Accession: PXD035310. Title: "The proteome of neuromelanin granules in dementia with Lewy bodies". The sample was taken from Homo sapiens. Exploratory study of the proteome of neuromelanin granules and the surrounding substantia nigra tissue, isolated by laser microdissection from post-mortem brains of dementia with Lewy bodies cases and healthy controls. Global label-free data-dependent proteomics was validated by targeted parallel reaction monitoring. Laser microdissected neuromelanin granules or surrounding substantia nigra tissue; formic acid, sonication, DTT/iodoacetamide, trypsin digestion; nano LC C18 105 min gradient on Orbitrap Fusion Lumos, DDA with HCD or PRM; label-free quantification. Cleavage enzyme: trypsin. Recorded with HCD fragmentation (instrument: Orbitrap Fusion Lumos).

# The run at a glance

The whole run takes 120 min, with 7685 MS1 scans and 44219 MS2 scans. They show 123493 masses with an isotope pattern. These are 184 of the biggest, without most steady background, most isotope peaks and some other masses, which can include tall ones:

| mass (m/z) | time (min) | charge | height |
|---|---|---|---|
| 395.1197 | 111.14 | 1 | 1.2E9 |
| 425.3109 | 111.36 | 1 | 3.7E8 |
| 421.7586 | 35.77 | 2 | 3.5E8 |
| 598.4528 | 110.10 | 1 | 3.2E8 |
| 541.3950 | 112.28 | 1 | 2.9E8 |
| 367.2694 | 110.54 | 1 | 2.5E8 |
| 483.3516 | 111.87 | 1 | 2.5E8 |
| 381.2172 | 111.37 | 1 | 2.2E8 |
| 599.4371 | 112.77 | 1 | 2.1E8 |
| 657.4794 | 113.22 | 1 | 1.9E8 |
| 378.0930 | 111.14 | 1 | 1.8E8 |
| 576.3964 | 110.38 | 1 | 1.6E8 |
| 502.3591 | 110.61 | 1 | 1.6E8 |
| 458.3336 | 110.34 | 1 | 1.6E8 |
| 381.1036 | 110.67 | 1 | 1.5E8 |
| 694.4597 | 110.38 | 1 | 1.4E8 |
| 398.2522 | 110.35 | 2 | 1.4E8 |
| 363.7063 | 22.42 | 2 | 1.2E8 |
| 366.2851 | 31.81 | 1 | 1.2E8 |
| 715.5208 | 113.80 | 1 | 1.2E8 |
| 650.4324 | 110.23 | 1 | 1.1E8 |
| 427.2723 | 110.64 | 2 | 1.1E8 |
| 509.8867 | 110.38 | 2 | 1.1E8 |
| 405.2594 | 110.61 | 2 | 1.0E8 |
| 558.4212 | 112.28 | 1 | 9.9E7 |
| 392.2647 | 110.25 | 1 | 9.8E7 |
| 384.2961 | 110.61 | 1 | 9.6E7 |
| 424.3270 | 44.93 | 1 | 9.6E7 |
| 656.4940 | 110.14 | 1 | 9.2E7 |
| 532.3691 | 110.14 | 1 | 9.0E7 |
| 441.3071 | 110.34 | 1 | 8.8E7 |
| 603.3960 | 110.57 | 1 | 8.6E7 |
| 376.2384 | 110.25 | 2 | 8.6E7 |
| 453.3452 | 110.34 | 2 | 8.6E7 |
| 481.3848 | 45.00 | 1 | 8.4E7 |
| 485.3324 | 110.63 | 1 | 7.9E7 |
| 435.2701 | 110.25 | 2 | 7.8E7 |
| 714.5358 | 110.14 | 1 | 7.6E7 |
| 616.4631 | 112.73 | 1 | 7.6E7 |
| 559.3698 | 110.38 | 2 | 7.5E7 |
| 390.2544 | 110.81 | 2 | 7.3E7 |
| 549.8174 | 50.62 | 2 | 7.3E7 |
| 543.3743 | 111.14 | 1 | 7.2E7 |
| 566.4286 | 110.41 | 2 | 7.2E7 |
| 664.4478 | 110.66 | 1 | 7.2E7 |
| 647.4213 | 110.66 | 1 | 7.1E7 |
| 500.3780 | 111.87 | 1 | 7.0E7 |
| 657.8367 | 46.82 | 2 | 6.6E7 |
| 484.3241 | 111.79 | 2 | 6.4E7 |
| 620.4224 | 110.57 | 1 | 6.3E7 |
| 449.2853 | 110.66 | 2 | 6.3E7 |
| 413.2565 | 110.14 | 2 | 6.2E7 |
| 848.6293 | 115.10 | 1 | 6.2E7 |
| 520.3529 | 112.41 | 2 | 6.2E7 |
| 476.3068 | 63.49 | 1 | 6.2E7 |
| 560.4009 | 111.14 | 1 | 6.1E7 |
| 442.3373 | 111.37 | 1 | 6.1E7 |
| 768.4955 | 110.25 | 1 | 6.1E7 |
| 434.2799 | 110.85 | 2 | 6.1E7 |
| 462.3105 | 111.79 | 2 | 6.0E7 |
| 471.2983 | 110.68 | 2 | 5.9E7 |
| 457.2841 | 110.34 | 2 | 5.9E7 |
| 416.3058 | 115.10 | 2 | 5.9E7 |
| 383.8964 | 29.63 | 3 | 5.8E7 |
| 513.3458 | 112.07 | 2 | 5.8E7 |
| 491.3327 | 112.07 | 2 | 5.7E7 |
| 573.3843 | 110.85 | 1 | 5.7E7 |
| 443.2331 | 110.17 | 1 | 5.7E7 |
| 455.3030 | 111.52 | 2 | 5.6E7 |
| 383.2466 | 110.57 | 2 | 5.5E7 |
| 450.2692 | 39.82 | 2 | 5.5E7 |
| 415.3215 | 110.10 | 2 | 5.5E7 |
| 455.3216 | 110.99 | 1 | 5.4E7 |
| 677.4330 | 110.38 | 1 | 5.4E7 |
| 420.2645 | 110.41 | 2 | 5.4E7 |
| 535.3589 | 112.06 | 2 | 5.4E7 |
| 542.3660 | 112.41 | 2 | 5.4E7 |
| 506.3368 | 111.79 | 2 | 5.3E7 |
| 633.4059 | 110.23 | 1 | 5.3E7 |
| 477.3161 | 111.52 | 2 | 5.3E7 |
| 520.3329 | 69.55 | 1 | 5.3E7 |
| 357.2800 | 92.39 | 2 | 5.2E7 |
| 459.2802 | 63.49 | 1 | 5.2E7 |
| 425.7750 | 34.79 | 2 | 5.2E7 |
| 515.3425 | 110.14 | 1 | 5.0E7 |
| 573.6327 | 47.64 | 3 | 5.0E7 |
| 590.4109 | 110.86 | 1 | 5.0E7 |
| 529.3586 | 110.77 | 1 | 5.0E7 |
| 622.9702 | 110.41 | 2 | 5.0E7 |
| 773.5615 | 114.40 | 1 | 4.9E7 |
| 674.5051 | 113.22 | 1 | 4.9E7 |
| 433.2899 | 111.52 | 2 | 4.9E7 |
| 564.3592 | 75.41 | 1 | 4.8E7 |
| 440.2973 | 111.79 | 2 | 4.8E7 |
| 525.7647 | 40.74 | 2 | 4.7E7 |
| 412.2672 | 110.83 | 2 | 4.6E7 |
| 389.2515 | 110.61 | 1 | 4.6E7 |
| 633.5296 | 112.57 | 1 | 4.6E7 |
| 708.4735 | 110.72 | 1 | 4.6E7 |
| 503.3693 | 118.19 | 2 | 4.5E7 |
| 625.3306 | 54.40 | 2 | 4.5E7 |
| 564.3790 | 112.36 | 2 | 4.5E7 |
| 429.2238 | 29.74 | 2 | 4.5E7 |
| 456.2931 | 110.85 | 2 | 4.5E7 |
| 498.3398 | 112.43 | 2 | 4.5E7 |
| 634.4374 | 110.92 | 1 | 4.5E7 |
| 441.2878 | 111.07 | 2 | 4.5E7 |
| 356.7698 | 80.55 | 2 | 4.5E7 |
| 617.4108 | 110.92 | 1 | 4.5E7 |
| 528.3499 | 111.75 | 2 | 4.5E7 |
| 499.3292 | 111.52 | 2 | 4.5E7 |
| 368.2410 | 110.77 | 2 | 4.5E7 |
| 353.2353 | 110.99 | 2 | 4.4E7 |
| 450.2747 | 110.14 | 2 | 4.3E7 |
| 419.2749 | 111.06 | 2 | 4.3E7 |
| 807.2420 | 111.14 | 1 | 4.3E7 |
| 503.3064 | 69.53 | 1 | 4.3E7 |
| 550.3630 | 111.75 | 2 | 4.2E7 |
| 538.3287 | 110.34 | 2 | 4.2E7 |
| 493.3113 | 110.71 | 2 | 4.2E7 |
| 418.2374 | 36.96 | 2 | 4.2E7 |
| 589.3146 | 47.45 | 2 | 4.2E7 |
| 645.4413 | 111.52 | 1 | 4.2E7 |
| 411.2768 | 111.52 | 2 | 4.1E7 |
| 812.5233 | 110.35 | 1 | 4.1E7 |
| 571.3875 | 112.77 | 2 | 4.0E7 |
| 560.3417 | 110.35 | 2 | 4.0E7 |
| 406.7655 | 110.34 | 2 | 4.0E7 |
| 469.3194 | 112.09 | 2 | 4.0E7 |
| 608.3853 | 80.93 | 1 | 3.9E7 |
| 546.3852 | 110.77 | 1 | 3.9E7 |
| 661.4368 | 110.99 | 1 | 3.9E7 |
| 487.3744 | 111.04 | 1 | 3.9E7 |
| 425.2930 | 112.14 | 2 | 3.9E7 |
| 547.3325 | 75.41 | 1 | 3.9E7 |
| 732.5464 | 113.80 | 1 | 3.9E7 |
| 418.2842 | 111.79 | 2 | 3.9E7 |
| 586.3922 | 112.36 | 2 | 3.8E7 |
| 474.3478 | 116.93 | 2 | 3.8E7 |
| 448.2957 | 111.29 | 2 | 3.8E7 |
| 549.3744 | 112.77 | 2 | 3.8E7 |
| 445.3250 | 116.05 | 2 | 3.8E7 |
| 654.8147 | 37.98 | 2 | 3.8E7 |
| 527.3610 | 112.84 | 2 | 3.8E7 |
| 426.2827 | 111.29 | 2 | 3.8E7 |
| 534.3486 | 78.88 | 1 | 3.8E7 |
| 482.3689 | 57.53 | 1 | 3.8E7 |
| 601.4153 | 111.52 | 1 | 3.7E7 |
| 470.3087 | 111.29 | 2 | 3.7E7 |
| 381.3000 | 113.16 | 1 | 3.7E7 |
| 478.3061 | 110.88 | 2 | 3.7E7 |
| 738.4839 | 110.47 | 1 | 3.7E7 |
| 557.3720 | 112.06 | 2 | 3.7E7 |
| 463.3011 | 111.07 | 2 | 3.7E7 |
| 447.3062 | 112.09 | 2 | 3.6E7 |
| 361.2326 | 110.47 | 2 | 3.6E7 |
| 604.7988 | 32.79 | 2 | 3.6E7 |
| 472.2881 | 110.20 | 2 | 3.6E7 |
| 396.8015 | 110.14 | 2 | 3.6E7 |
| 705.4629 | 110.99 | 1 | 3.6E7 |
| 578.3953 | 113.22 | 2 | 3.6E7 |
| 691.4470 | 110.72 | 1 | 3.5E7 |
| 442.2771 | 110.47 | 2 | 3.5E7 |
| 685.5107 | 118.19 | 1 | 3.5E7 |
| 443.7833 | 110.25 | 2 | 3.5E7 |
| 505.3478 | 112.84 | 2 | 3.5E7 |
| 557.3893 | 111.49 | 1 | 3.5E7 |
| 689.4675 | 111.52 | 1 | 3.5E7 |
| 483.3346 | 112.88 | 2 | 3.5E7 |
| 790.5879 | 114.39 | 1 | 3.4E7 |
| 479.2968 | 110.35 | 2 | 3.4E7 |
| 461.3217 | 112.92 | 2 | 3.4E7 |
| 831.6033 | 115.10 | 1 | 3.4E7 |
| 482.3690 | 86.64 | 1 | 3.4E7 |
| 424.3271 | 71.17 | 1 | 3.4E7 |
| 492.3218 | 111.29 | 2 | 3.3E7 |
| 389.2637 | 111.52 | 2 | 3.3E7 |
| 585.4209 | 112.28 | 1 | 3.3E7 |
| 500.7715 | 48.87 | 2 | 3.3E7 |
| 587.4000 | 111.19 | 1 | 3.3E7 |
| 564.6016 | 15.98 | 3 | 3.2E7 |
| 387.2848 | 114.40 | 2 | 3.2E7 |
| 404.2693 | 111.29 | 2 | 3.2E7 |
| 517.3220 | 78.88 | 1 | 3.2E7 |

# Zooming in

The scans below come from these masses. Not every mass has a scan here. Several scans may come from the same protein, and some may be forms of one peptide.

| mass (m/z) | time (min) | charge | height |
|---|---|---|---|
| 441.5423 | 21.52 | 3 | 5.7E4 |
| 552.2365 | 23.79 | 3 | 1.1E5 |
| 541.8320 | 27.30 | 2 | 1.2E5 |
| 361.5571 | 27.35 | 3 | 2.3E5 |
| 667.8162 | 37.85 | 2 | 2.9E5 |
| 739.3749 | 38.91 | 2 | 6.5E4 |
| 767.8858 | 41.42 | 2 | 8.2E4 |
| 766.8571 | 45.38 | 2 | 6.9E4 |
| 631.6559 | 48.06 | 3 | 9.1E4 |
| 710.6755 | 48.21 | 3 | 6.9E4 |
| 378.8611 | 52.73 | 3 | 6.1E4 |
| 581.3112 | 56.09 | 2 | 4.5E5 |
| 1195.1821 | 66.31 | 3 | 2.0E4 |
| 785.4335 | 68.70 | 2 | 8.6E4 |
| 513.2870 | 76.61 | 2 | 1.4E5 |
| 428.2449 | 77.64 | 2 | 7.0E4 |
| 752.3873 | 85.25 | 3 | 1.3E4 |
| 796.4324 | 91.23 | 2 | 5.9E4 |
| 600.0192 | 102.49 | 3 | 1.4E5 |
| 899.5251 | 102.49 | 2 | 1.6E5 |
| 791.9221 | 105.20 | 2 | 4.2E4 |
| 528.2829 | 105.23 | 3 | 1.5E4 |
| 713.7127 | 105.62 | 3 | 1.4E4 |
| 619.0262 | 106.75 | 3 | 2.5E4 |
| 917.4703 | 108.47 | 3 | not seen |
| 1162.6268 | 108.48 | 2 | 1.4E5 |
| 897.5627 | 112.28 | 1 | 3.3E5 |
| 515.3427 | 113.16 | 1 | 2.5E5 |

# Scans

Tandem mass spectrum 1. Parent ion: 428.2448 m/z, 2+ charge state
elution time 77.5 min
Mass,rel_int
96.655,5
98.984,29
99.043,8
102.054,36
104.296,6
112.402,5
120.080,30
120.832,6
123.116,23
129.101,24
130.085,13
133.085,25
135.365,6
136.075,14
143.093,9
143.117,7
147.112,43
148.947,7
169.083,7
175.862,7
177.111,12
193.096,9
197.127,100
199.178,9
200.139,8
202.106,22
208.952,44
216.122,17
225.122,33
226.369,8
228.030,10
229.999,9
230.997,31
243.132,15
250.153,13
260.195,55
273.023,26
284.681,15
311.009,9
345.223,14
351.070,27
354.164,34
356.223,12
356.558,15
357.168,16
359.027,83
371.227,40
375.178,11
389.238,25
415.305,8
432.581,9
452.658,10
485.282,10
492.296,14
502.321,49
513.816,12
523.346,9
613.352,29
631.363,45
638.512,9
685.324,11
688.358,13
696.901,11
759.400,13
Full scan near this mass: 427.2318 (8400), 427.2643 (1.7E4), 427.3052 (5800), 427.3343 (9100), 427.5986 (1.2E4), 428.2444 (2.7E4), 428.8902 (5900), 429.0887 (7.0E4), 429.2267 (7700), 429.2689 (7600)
Potential peptides:
* [Gln->pyro-Glu]-QLELEIK - 0.50
* [Gln->pyro-Glu]-QLELELK - 0.50
Leucine and isoleucine cannot be told apart here.
Protein: Isoform 3 of Protein RUFY3 (RUFY3, Q7L099-3) (or a close relative)
Peak identities for the first candidate:
ion	m/z
y1	147.112
y2	260.195
y3	389.238
y4	502.321
y5	631.363
b2	225.122
b3	354.164
y1-H2O	129.101
y1-NH3	130.085
y3-H2O	371.227
y5-H2O	613.352
a2	197.127
imm. E	102.054

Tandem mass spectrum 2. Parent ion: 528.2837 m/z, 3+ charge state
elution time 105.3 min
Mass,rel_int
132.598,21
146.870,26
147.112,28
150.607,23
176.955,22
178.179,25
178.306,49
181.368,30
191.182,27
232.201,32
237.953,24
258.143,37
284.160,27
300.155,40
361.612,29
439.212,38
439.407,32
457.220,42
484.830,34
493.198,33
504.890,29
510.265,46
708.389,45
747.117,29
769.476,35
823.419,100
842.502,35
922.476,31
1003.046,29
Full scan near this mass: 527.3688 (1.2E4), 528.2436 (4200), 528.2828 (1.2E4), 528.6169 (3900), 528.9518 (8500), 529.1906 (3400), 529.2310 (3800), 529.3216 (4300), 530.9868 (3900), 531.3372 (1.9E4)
Potential peptides:
* ADLIFTVDFEIATK - 0.90
Protein: Cytoplasmic dynein 1 heavy chain 1 (DYNC1H1, Q14204)
Peak identities:
ion	m/z
y1	147.112
y6	708.389
y7	823.419
y8	922.476
b3	300.155

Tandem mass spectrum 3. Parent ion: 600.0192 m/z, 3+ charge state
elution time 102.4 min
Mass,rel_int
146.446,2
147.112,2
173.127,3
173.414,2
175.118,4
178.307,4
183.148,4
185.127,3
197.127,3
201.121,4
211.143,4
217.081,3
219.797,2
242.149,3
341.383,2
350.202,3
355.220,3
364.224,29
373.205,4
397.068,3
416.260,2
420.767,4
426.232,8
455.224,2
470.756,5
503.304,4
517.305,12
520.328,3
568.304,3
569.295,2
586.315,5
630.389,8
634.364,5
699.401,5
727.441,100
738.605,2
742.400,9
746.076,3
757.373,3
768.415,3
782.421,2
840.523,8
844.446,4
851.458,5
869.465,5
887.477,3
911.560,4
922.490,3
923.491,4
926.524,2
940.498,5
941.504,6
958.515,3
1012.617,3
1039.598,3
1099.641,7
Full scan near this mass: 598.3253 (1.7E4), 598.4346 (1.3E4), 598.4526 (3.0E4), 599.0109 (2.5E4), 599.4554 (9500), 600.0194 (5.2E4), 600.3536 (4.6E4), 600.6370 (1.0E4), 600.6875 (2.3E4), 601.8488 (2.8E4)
Potential peptides:
* LSLSNAISTALPLTQLR - 0.99
Protein: Cytoplasmic dynein 1 heavy chain 1 (DYNC1H1, Q14204)
Peak identities:
ion	m/z
y1	175.118
y3	416.260
y4	517.305
y5	630.389
y6	727.441
y6++	364.224
y7	840.523
y7++	420.767
y8	911.560
y9	1012.617
y10	1099.641
b2	201.121
b6	586.315
b7	699.401
b9	887.477
b10	958.515
y6-H2O++	355.220
b6-H2O	568.304
b8-H2O	768.415
b9-H2O	869.465
b10-H2O	940.498
a2	173.127
int. LP-CO	183.148
int. AI	185.127
int. LP	211.143
int. QL	242.149
int. AIST	373.205
b10-H2O iso1	941.504

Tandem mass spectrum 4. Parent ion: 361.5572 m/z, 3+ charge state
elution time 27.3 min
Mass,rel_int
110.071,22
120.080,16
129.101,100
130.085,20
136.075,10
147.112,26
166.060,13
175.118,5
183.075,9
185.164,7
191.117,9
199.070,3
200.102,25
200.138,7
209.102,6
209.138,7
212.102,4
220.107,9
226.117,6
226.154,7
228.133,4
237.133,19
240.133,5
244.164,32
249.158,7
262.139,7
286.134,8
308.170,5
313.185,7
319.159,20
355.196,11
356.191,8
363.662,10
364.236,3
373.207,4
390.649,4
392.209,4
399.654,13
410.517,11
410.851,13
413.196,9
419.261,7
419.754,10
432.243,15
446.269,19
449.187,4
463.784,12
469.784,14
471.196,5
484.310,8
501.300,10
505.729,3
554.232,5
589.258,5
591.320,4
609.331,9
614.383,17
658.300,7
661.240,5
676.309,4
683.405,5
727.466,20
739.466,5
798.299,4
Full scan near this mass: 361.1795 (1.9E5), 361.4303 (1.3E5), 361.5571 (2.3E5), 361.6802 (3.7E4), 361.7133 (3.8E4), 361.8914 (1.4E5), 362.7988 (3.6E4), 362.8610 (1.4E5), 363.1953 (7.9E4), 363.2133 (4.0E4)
Potential peptides:
* [Carbamidomethyl]-VAQILKEPK - 0.90
Protein: ATP synthase peripheral stalk subunit OSCP, mitochondrial (ATP5PO, P48047)
Peak identities:
ion	m/z
y1	147.112
y2	244.164
y3	373.207
y4	501.300
y5	614.383
y6	727.466
y6++	364.236
y8++	463.784
b2	228.133
b3	356.191
y1-NH3	130.085
y2-H2O	226.154
y3-H2O	355.196
y7-H2O++	419.261
y7-NH3++	419.754
a1	129.101
a2	200.138
int. AQ	200.102
int. AQI	313.185
int. ILKE	484.310

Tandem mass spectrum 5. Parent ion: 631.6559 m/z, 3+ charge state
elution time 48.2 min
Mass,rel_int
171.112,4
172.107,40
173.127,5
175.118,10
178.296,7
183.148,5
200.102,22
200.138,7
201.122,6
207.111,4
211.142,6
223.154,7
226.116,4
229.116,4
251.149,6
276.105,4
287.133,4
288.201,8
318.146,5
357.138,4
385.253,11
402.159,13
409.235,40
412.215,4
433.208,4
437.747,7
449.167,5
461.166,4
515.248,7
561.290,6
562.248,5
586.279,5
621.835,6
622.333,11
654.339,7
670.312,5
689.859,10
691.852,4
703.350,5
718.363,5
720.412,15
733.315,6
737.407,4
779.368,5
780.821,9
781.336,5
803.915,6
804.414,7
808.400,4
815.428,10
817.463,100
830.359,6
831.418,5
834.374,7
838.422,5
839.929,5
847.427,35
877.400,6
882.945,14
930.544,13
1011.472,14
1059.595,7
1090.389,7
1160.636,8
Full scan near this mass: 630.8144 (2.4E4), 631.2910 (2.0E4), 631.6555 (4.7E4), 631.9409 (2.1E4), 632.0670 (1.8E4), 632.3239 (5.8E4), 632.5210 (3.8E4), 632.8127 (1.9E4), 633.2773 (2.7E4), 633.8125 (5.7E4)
Potential peptides:
* [Carbamidomethyl]-AASDIAM[Oxidation]TELPPTHPIR - 0.85
* something else - 0.15
Protein: 14-3-3 protein epsilon (YWHAE, P62258)
Peak identities:
ion	m/z
y1	175.118
y2	288.201
y3	385.253
y6	720.412
y7	817.463
y7++	409.235
y8	930.544
y9	1059.595
y10	1160.636
y11++	654.339
y12++	689.859
y14++	803.915
y15++	847.427
y16++	882.945
b2	200.102
b3	287.133
b4	402.159
b5	515.248
b6	586.279
b7	733.315
y15-CH4SO++	815.428
y15-H2O++	838.422
a2	172.107
int. LP-CO	183.148
int. DI-CO	201.122
int. LP	211.142
int. DI	229.116
int. IAM[Oxidation]T	433.208
int. AM[Oxidation]TE	449.167
y14++ iso1	804.414

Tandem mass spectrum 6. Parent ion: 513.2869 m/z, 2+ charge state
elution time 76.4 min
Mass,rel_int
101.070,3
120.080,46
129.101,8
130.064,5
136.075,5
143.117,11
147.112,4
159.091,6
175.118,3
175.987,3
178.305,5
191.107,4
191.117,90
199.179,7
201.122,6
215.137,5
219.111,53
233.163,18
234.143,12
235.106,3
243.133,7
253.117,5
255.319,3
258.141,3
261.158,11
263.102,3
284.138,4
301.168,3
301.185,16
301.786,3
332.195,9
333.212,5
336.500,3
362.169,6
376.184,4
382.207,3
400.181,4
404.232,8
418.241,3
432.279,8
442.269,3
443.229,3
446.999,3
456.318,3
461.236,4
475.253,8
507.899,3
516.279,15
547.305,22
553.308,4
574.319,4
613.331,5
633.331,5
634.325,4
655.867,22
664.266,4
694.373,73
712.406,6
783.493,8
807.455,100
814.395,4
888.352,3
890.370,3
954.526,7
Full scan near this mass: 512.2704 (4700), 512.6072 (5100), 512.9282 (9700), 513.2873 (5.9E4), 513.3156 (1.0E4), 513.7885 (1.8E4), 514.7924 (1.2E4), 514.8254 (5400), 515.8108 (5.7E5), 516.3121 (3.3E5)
Potential peptides:
* AFLFDVVSK - 0.99
Protein: Ras-related GTP-binding protein C (RRAGC, Q9HB90) (or a close relative)
Peak identities:
ion	m/z
y1	147.112
y2	234.143
y3	333.212
y4	432.279
y5	547.305
y6	694.373
y7	807.455
y7++	404.232
y8	954.526
b2	219.111
b3	332.195
y1-H2O	129.101
a2	191.117
int. FL-CO	233.163
int. FD-CO	235.106
int. FL	261.158
int. FD	263.102
int. FDV	362.169
int. LFD	376.184
int. FDVV	461.236
int. LFDV	475.253
imm. F	120.080

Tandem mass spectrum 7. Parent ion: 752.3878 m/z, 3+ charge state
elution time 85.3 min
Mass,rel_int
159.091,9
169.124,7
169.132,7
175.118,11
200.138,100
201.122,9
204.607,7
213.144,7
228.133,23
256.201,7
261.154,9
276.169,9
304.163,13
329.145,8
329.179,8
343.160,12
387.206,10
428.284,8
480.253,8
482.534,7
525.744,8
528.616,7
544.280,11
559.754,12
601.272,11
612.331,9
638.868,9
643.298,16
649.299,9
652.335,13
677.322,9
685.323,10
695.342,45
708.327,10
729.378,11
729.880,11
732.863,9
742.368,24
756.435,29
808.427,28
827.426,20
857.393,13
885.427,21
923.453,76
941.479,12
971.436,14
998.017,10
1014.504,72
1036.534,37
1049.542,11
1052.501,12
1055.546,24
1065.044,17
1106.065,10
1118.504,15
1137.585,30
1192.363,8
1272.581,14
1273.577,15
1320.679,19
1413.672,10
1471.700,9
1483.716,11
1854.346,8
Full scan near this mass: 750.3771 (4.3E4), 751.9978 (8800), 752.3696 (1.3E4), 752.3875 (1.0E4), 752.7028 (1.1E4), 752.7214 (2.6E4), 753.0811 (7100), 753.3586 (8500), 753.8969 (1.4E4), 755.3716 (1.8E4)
Potential peptides:
* [Carbamidomethyl]-AVDDLNLHSYSNLPIWVNK - 0.35
* something else - 0.65
Protein: Cytoplasmic dynein 1 heavy chain 1 (DYNC1H1, Q14204), if the peptide is right
Peak identities:
ion	m/z
y2	261.154
y6	756.435
y11	1320.679
y12++	729.378
y17++	1014.504
b2	228.133
b3	343.160
b6	685.323
b11	1272.581
y11-NH3++	652.335
a2	200.138
imm. W	159.091
y12++ iso1	729.880
b11 iso1	1273.577

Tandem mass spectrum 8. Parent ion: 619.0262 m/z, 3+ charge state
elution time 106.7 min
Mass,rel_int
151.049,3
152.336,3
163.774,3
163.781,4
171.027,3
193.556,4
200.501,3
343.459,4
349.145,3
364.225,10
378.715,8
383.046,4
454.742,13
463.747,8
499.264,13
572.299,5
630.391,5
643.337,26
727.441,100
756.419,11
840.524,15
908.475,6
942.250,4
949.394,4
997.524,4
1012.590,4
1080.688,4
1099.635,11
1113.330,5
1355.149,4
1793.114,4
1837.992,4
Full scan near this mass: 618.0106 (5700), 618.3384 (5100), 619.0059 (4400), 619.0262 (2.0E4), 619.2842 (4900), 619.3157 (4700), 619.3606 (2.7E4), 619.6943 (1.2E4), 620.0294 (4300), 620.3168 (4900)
Potential peptides:
* [Carbamidomethyl]-LSLSNAISTALPLTQLR - 0.35
* something else - 0.65
Protein: Cytoplasmic dynein 1 heavy chain 1 (DYNC1H1, Q14204), if the peptide is right
Peak identities:
ion	m/z
y5	630.391
y6	727.441
y6++	364.225
y7	840.524
y10	1099.635
b5	572.299
b6	643.337
b7	756.419
b10-H2O	997.524

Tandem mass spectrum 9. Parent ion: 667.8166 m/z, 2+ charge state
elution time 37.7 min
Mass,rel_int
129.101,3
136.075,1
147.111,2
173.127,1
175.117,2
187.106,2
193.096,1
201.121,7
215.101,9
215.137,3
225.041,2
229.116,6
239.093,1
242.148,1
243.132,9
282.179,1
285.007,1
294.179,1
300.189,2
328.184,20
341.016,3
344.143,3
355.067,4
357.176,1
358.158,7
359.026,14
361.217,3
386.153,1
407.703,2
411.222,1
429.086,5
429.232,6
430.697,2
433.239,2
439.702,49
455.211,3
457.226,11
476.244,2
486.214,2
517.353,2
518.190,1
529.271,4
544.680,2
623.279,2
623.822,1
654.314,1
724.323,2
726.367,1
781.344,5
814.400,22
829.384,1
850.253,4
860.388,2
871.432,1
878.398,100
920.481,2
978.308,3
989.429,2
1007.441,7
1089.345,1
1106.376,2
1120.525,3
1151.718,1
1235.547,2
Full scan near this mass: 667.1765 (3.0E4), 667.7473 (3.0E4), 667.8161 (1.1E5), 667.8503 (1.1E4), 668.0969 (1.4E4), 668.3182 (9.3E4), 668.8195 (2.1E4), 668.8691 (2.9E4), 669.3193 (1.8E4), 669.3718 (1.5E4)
Potential peptides:
* VDLEPGTM[Oxidation]DSVR - 0.99
Protein: Tubulin beta-4A chain (TUBB4A, P04350) (or a close relative)
Peak identities:
ion	m/z
y1	175.117
y3	361.217
y4	476.244
y5	623.279
y6	724.323
y7	781.344
y8	878.398
y8++	439.702
y9	1007.441
y10	1120.525
y11	1235.547
b2	215.101
b3	328.184
b4	457.226
y8-CH4SO	814.400
y8-H2O	860.388
y8-CH4SO++	407.703
y8-H2O++	430.697
y9-H2O	989.429
a2	187.106
a3	300.189
a4	429.232
int. DL-CO	201.121
int. LE-CO	215.137
int. DL	229.116
int. LE	243.132
int. DLE	358.158
int. DLEP	455.211
int. PGTM[Oxidation]D	518.190

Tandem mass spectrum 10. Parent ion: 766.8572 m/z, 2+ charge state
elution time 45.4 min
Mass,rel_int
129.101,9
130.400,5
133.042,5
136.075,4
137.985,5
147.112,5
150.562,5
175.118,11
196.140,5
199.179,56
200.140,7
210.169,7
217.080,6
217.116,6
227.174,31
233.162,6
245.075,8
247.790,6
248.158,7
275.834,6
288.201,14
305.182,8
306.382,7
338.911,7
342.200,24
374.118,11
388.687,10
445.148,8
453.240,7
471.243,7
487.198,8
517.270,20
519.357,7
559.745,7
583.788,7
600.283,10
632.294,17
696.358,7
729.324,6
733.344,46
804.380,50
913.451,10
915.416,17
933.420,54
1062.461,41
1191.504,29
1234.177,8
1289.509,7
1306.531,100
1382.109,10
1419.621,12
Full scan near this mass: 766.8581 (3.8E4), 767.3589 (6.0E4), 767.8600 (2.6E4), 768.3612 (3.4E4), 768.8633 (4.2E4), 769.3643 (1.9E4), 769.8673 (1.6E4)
Potential peptides:
* LLDEEEATDNDLR - 0.99
Protein: Programmed cell death 6-interacting protein (PDCD6IP, Q8WUM4)
Peak identities:
ion	m/z
y1	175.118
y2	288.201
y4	517.270
y5	632.294
y6	733.344
y7	804.380
y8	933.420
y9	1062.461
y10	1191.504
y11	1306.531
y12	1419.621
b2	227.174
b3	342.200
b4	471.243
b5	600.283
b6	729.324
y8-H2O	915.416
y11-NH3	1289.509
a2	199.179
int. TD	217.080
int. DE	245.075
int. DEE	374.118
int. LDEE	487.198

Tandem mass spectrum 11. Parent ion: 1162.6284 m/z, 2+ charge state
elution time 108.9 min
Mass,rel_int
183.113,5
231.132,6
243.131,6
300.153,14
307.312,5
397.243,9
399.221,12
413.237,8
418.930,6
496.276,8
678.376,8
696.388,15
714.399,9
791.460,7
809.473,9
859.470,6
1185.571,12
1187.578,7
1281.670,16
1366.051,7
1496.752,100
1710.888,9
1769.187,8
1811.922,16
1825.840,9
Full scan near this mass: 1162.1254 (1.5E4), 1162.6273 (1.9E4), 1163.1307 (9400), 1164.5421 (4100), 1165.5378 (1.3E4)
Potential peptides: no confident match
Several fragments fit a peptide of similar m/z: LGEIVTTIPTIGFNVETVEYK, 2+, precursor 1162.13. Ions: b3 300.153, b4 413.237, b7 714.399, y10 1185.571, y15 1710.888

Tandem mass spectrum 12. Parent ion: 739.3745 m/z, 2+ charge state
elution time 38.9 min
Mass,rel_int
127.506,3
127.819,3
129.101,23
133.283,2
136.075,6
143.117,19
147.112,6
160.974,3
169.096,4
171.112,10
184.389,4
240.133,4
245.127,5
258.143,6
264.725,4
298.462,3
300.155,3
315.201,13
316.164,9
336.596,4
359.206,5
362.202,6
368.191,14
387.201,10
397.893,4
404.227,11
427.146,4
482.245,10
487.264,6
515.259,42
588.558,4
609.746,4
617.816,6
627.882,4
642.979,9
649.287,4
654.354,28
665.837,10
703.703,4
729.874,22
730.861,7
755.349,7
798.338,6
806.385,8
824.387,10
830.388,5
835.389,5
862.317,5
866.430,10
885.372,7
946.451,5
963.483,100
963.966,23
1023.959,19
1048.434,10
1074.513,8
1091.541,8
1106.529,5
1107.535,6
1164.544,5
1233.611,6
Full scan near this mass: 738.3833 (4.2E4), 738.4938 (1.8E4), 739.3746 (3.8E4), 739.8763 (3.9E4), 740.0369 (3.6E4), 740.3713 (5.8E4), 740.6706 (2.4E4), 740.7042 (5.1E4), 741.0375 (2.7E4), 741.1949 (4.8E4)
Potential peptides:
* FPAAQPPDPNQPAK - 0.99
Protein: Dematin (DMTN, Q08495)
Peak identities:
ion	m/z
y1	147.112
y3	315.201
y6	654.354
y8	866.430
y9	963.483
y9++	482.245
y10	1091.541
y12	1233.611
y13++	665.837
b2	245.127
b3	316.164
b4	387.201
b5	515.259
b8	824.387
y1-H2O	129.101
y9-NH3	946.451
y10-NH3	1074.513
b8-H2O	806.385
a4	359.206
a5	487.264
precursor-NH3++	730.861
int. PA	169.096
int. PAA	240.133
int. PAAQ	368.191
int. PPDPNQ	649.287

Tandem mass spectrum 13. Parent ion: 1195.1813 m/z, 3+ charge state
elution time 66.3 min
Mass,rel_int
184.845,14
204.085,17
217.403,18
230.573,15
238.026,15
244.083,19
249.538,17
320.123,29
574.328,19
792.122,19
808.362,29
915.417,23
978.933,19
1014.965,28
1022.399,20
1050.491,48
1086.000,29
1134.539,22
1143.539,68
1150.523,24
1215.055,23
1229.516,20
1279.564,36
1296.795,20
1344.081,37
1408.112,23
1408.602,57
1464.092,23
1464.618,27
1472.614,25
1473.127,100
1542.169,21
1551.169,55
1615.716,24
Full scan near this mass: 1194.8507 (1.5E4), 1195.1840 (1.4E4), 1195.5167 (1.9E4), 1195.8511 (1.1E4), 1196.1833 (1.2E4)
Potential peptides: not identified

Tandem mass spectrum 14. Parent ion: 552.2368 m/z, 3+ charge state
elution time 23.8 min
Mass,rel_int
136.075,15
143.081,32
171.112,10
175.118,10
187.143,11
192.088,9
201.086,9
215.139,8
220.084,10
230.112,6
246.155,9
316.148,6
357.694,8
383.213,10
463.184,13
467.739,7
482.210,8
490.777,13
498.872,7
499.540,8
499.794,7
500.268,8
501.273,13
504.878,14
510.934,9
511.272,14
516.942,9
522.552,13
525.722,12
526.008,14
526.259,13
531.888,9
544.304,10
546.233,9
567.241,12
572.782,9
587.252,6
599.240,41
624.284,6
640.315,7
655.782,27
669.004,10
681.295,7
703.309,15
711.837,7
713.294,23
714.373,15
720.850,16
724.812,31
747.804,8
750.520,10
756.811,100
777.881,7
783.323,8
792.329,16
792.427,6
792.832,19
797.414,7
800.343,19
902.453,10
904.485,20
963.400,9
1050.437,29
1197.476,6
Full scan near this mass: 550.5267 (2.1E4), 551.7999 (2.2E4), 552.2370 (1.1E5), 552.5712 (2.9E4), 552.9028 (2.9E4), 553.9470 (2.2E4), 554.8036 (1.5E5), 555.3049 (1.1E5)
Potential peptides:
* AASDLM[Oxidation]SYC[Carbamidomethyl]EQHAR - 0.99
Protein: Guanine nucleotide-binding protein G(I)/G(S)/G(O) subunit gamma-7 (GNG7, O60262)
Peak identities:
ion	m/z
y1	175.118
y2	246.155
y3	383.213
y4	511.272
y5	640.315
y6	800.343
y7	963.400
y7++	482.210
y8	1050.437
y8++	525.722
y9	1197.476
y9++	599.240
y10++	655.782
y11++	713.294
y12++	756.811
y12+++	504.878
y13++	792.329
b2	143.081
b3	230.112
y6-NH3	783.323
y9-CH4SO++	567.241
y11-CH4SO++	681.295
y12-CH4SO++	724.812
y12-H2O++	747.804
b6-H2O	587.252
precursor-H2O+++	546.233
int. SDL	316.148
int. SDLM[Oxidation]	463.184
imm. Y	136.075
y13++ iso1	792.832

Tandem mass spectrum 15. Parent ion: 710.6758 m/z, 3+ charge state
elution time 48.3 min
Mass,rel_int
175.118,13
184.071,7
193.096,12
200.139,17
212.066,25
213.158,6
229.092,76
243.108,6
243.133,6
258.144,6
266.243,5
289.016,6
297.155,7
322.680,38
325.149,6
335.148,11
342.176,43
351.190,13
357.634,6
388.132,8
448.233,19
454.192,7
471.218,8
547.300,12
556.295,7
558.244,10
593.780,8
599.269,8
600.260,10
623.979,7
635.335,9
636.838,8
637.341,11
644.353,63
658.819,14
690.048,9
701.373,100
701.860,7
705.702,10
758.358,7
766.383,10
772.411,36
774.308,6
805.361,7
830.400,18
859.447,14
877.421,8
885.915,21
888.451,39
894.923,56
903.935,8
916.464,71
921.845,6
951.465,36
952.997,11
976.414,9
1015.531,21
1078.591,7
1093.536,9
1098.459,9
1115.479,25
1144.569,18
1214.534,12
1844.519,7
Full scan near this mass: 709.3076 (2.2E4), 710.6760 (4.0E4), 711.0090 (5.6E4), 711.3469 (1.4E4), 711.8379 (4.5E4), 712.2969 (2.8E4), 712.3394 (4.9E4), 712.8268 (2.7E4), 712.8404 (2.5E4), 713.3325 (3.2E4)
Potential peptides:
* NNIEEEEKEVGSAGPVIC[Carbamidomethyl]R - 0.99
Protein: Proton myo-inositol cotransporter (SLC2A13, Q96QE2)
Peak identities:
ion	m/z
y1	175.118
y2	335.148
y3	448.233
y4	547.300
y5	644.353
y5++	322.680
y6	701.373
y6++	351.190
y7	772.411
y8	859.447
y9	916.464
y10	1015.531
y11	1144.569
y12++	636.838
y15++	830.400
y16++	894.923
y17++	951.465
b2	229.092
b3	342.176
b4	471.218
b5	600.260
b9	1115.479
b9++	558.244
y16-H2O++	885.915
b2-NH3	212.066
b3-NH3	325.149
b4-NH3	454.192
b9-NH3	1098.459
b10-NH3++	599.269
int. VI	213.158
int. IE	243.133
int. EK	258.144
int. EEE	388.132
y12++ iso1	637.341

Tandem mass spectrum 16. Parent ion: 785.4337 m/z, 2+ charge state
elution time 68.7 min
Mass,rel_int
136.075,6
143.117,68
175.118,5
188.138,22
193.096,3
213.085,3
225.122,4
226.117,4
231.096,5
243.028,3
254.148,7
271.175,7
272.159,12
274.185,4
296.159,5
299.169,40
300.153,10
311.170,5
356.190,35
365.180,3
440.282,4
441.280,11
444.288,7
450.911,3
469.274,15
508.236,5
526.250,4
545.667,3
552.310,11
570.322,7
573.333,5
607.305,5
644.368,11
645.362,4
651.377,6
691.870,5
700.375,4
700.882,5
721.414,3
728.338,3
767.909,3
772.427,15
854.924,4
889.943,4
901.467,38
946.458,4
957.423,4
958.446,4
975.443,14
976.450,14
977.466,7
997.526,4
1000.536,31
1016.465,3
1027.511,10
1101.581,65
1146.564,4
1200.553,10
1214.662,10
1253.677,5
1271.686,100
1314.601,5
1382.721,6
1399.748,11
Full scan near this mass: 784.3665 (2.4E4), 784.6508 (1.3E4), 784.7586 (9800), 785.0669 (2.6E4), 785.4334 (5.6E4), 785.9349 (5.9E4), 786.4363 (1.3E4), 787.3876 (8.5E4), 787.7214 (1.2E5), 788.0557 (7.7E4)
Potential peptides:
* [Carbamidomethyl]-IQGLTVEQAEAVVR - 0.85
* something else - 0.15
Protein: Cytoplasmic dynein 1 heavy chain 1 (DYNC1H1, Q14204)
Peak identities:
ion	m/z
y1	175.118
y2	274.185
y4	444.288
y5	573.333
y6	644.368
y7	772.427
y8	901.467
y9	1000.536
y10	1101.581
y11	1214.662
y12	1271.686
y13	1399.748
y13++	700.375
b2	299.169
b3	356.190
b4	469.274
b5	570.322
b9	997.526
y12-H2O	1253.677
y13-NH3	1382.721
b5-H2O	552.310
b6-H2O	651.377
a1	143.117
a2	271.175
a4	441.280
int. GLT-H2O	254.148
int. GLT	272.159
int. EAV	300.153
y13++ iso1	700.882

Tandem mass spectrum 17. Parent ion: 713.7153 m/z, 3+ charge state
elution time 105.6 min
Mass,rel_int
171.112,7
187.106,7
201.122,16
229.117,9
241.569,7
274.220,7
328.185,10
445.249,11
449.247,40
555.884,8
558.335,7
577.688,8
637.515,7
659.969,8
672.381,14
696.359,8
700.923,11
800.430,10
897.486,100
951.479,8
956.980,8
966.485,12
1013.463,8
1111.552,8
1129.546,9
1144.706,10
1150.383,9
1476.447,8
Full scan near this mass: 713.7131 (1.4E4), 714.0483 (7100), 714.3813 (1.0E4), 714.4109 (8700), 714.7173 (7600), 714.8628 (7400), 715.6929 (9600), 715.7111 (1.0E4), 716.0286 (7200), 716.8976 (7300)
Potential peptides:
* VSYALLFGDYLPQNIQAAR - 0.90
Protein: Protein sel-1 homolog 1 (SEL1L, Q9UBV2)
Peak identities:
ion	m/z
y4	445.249
y5	558.335
y6	672.381
y7	800.430
y8	897.486
y8++	449.247
b2	187.106
b9	966.485
b10	1129.546
b10-H2O	1111.552

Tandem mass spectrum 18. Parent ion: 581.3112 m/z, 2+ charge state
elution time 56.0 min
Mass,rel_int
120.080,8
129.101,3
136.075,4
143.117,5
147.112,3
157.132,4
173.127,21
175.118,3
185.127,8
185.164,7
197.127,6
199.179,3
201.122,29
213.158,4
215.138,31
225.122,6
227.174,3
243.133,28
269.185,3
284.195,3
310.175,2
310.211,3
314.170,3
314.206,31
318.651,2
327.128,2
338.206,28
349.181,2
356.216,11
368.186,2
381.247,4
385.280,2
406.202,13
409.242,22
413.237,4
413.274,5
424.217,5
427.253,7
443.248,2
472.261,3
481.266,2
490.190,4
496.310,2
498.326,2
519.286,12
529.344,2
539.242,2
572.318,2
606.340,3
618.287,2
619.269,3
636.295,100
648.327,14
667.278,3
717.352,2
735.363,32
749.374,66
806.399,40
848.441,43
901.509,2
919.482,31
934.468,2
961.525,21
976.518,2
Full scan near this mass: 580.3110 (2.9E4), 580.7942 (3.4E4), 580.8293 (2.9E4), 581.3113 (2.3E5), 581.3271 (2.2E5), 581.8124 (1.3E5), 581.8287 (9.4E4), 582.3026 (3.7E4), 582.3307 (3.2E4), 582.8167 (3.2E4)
Potential peptides:
* ELLAVPDNYK - 0.99
Protein: Phosphoserine aminotransferase (PSAT1, Q9Y617)
Peak identities:
ion	m/z
y1	147.112
y2	310.175
y3	424.217
y4	539.242
y5	636.295
y5++	318.651
y6	735.363
y6++	368.186
y7	806.399
y8	919.482
b2	243.133
b3	356.216
b4	427.253
y1-H2O	129.101
y5-H2O	618.287
y5-NH3	619.269
y6-H2O	717.352
b2-H2O	225.122
b3-H2O	338.206
b4-H2O	409.242
a2	215.138
int. LA-CO	157.132
int. LA	185.127
int. VP	197.127
int. LL-CO	199.179
int. LL	227.174
int. LAV	284.195
int. PDN	327.128
int. LAVP	381.247
int. PDNY	490.190
imm. Y	136.075

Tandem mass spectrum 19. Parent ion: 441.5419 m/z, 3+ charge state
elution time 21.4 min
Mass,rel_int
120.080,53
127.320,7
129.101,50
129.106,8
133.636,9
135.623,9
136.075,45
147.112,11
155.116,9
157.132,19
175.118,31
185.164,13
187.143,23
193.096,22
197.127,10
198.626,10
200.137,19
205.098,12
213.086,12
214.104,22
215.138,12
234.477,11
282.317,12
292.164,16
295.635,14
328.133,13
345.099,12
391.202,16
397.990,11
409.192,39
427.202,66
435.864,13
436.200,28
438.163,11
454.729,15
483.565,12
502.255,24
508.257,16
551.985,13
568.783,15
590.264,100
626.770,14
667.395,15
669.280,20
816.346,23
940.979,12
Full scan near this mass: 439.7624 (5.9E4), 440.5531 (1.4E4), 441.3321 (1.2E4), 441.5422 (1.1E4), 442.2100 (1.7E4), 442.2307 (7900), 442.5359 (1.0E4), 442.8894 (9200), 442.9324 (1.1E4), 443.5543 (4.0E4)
Potential peptides:
* KDNDFIYHDR - 0.40
* something else - 0.60
Protein: Programmed cell death 6-interacting protein (PDCD6IP, Q8WUM4), if the peptide is right
Peak identities:
ion	m/z
y1	175.118
y3	427.202
y3++	214.104
y4	590.264
y4++	295.635
y3-H2O	409.192
y3-H2O++	205.098
precursor-NH3+++	435.864
int. DND	345.099
imm. F	120.080
imm. Y	136.075

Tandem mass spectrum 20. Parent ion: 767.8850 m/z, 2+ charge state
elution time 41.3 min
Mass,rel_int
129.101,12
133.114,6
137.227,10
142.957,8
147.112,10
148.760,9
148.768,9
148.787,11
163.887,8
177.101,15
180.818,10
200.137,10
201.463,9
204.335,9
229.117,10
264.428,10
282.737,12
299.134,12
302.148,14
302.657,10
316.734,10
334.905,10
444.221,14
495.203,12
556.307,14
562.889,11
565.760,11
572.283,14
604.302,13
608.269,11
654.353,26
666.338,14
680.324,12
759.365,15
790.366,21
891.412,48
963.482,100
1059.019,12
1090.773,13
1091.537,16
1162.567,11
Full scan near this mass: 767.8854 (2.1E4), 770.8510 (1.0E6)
Potential peptides:
* [Carbamidomethyl]-FPAAQPPDPNQPAK - 0.35
* something else - 0.65
Protein: Dematin (DMTN, Q08495), if the peptide is right
Peak identities:
ion	m/z
y1	147.112
y6	654.353
y9	963.482
y10	1091.537
y11	1162.567
b2	302.148
b4	444.221
b5	572.283
y1-H2O	129.101
y2-H2O	200.137
a1	177.101
precursor-NH3++	759.365

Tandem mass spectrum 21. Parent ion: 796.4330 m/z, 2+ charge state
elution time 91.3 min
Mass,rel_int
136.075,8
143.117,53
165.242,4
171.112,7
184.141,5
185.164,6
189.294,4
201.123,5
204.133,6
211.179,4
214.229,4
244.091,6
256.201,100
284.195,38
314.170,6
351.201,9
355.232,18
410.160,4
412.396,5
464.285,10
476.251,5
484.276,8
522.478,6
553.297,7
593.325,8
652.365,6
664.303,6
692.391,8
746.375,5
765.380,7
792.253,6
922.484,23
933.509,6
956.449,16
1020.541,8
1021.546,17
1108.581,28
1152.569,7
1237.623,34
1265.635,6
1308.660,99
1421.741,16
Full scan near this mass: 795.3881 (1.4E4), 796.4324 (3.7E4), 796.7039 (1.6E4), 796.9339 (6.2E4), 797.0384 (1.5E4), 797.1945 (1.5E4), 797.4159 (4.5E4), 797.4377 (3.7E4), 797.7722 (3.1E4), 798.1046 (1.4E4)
Potential peptides:
* [Carbamidomethyl]-LLAESVTEVEIFGK - 0.80
* something else - 0.20
Protein: Cytoplasmic dynein 1 heavy chain 1 (DYNC1H1, Q14204), if the peptide is right
Peak identities:
ion	m/z
y2	204.133
y3	351.201
y4	464.285
y5	593.325
y6	692.391
y8	922.484
y9	1021.546
y10	1108.581
y11	1237.623
y12	1308.660
y13	1421.741
b1	171.112
b2	284.195
b3	355.232
b4	484.276
b5-H2O	553.297
b6-H2O	652.365
a1	143.117
a2	256.201
int. VT	201.123
int. LAE	314.170

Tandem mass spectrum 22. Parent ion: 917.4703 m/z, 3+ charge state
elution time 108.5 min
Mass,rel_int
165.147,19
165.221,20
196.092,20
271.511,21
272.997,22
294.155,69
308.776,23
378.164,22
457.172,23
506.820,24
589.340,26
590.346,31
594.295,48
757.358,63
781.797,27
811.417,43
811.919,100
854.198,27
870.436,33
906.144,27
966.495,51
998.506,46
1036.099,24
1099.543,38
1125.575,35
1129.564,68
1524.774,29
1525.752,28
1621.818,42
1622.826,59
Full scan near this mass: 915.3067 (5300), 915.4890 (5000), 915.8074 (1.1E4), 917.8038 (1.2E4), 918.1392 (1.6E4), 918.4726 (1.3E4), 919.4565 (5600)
Potential peptides:
* H[Carbamidomethyl]VPVVYVDYPGPASLTQIYGTFNR - 0.25
* [Carbamidomethyl]-HVPVVYVDYPGPASLTQIYGTFNR - 0.10
* something else - 0.65
These differ only in where the modification sits.
Protein: Cytoplasmic dynein 1 heavy chain 1 (DYNC1H1, Q14204), if the peptide is right
Peak identities for the first candidate:
ion	m/z
y5	594.295
y6	757.358
y7	870.436
y8	998.506
y9	1099.543
y14	1524.774
y15	1621.818
y15++	811.417
b2	294.155
b5	589.340
b8	966.495
b9	1129.564
int. YVD	378.164
y15 iso1	1622.826

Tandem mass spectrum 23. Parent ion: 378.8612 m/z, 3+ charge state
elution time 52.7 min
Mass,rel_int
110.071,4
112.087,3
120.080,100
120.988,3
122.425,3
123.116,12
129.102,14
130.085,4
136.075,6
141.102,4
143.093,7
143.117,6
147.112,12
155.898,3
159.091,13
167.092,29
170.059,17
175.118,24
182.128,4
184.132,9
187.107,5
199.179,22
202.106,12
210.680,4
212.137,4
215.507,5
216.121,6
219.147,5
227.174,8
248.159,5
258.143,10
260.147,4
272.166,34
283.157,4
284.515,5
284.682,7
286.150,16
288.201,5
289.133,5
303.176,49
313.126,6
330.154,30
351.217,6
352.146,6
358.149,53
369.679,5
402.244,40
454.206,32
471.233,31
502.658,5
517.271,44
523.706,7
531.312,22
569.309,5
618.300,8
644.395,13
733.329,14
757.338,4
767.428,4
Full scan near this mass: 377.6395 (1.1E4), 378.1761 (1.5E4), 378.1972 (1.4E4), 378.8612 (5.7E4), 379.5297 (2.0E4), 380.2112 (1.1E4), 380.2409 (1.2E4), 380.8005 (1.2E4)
Potential peptides:
* [Carbamidomethyl]-HYLFDVQR - 0.40
* H[Carbamidomethyl]YLFDVQR - 0.30
* something else - 0.30
These differ only in where the modification sits.
Protein: ATP synthase peripheral stalk subunit b, mitochondrial (ATP5PB, P24539), if the peptide is right
Peak identities for the first candidate:
ion	m/z
y1	175.118
y2	303.176
y3	402.244
y4	517.271
b2	358.149
b3	471.233
b4	618.300
b5	733.329
y2-NH3	286.150
a1	167.092
a2	330.154
imm. H	110.071
imm. R-NH3	112.087
imm. F	120.080
imm. Y	136.075

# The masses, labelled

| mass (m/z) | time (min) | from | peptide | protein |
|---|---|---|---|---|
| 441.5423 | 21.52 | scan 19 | KDNDFIYHDR (only a guess) | PDCD6IP, if the peptide is right |
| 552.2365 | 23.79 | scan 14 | AASDLM[Oxidation]SYC[Carbamidomethyl]EQHAR | GNG7 |
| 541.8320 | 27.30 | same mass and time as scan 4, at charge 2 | [Carbamidomethyl]-VAQILKEPK | ATP5PO |
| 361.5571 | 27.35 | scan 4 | [Carbamidomethyl]-VAQILKEPK | ATP5PO |
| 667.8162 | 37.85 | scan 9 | VDLEPGTM[Oxidation]DSVR | TUBB4A (or a close relative) |
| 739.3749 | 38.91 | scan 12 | FPAAQPPDPNQPAK | DMTN |
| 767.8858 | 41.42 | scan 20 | [Carbamidomethyl]-FPAAQPPDPNQPAK (only a guess) | DMTN, if the peptide is right |
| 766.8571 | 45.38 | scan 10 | LLDEEEATDNDLR | PDCD6IP |
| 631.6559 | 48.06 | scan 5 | [Carbamidomethyl]-AASDIAM[Oxidation]TELPPTHPIR | YWHAE |
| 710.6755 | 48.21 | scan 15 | NNIEEEEKEVGSAGPVIC[Carbamidomethyl]R | SLC2A13 |
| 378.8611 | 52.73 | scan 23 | [Carbamidomethyl]-HYLFDVQR (only a guess) | ATP5PB, if the peptide is right |
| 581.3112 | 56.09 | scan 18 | ELLAVPDNYK | PSAT1 |
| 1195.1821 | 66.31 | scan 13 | unlabelled | - |
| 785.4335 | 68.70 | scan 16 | [Carbamidomethyl]-IQGLTVEQAEAVVR | DYNC1H1 |
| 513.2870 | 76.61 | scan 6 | AFLFDVVSK | RRAGC (or a close relative) |
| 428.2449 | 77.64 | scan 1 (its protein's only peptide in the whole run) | [Gln->pyro-Glu]-QLELEIK (I or L uncertain) | RUFY3 (or a close relative) (rests on one peptide) |
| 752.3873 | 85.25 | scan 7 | [Carbamidomethyl]-AVDDLNLHSYSNLPIWVNK (only a guess) | DYNC1H1, if the peptide is right |
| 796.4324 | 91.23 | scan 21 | [Carbamidomethyl]-LLAESVTEVEIFGK (uncertain) | DYNC1H1, if the peptide is right |
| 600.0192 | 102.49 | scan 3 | LSLSNAISTALPLTQLR | DYNC1H1 |
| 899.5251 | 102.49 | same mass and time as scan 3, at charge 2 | LSLSNAISTALPLTQLR | DYNC1H1 |
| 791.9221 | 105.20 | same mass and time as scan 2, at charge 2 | ADLIFTVDFEIATK | DYNC1H1 |
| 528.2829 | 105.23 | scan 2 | ADLIFTVDFEIATK | DYNC1H1 |
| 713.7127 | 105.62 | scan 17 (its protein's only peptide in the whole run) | VSYALLFGDYLPQNIQAAR | SEL1L (rests on one peptide) |
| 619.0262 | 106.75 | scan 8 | [Carbamidomethyl]-LSLSNAISTALPLTQLR (only a guess) | DYNC1H1, if the peptide is right |
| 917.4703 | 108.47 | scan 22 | H[Carbamidomethyl]VPVVYVDYPGPASLTQIYGTFNR (only a guess) | DYNC1H1, if the peptide is right |
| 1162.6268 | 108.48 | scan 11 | unlabelled | - |
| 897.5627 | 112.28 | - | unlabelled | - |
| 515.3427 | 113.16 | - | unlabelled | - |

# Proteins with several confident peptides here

- Scans 2, 3 and 16: 3 peptides of Cytoplasmic dynein 1 heavy chain 1 (DYNC1H1, Q14204). These scans cover residues 3924-3937, 4575-4591 and 4616-4629 of its 4646 residues. Scans 7, 8, 21 and 22 may belong here too.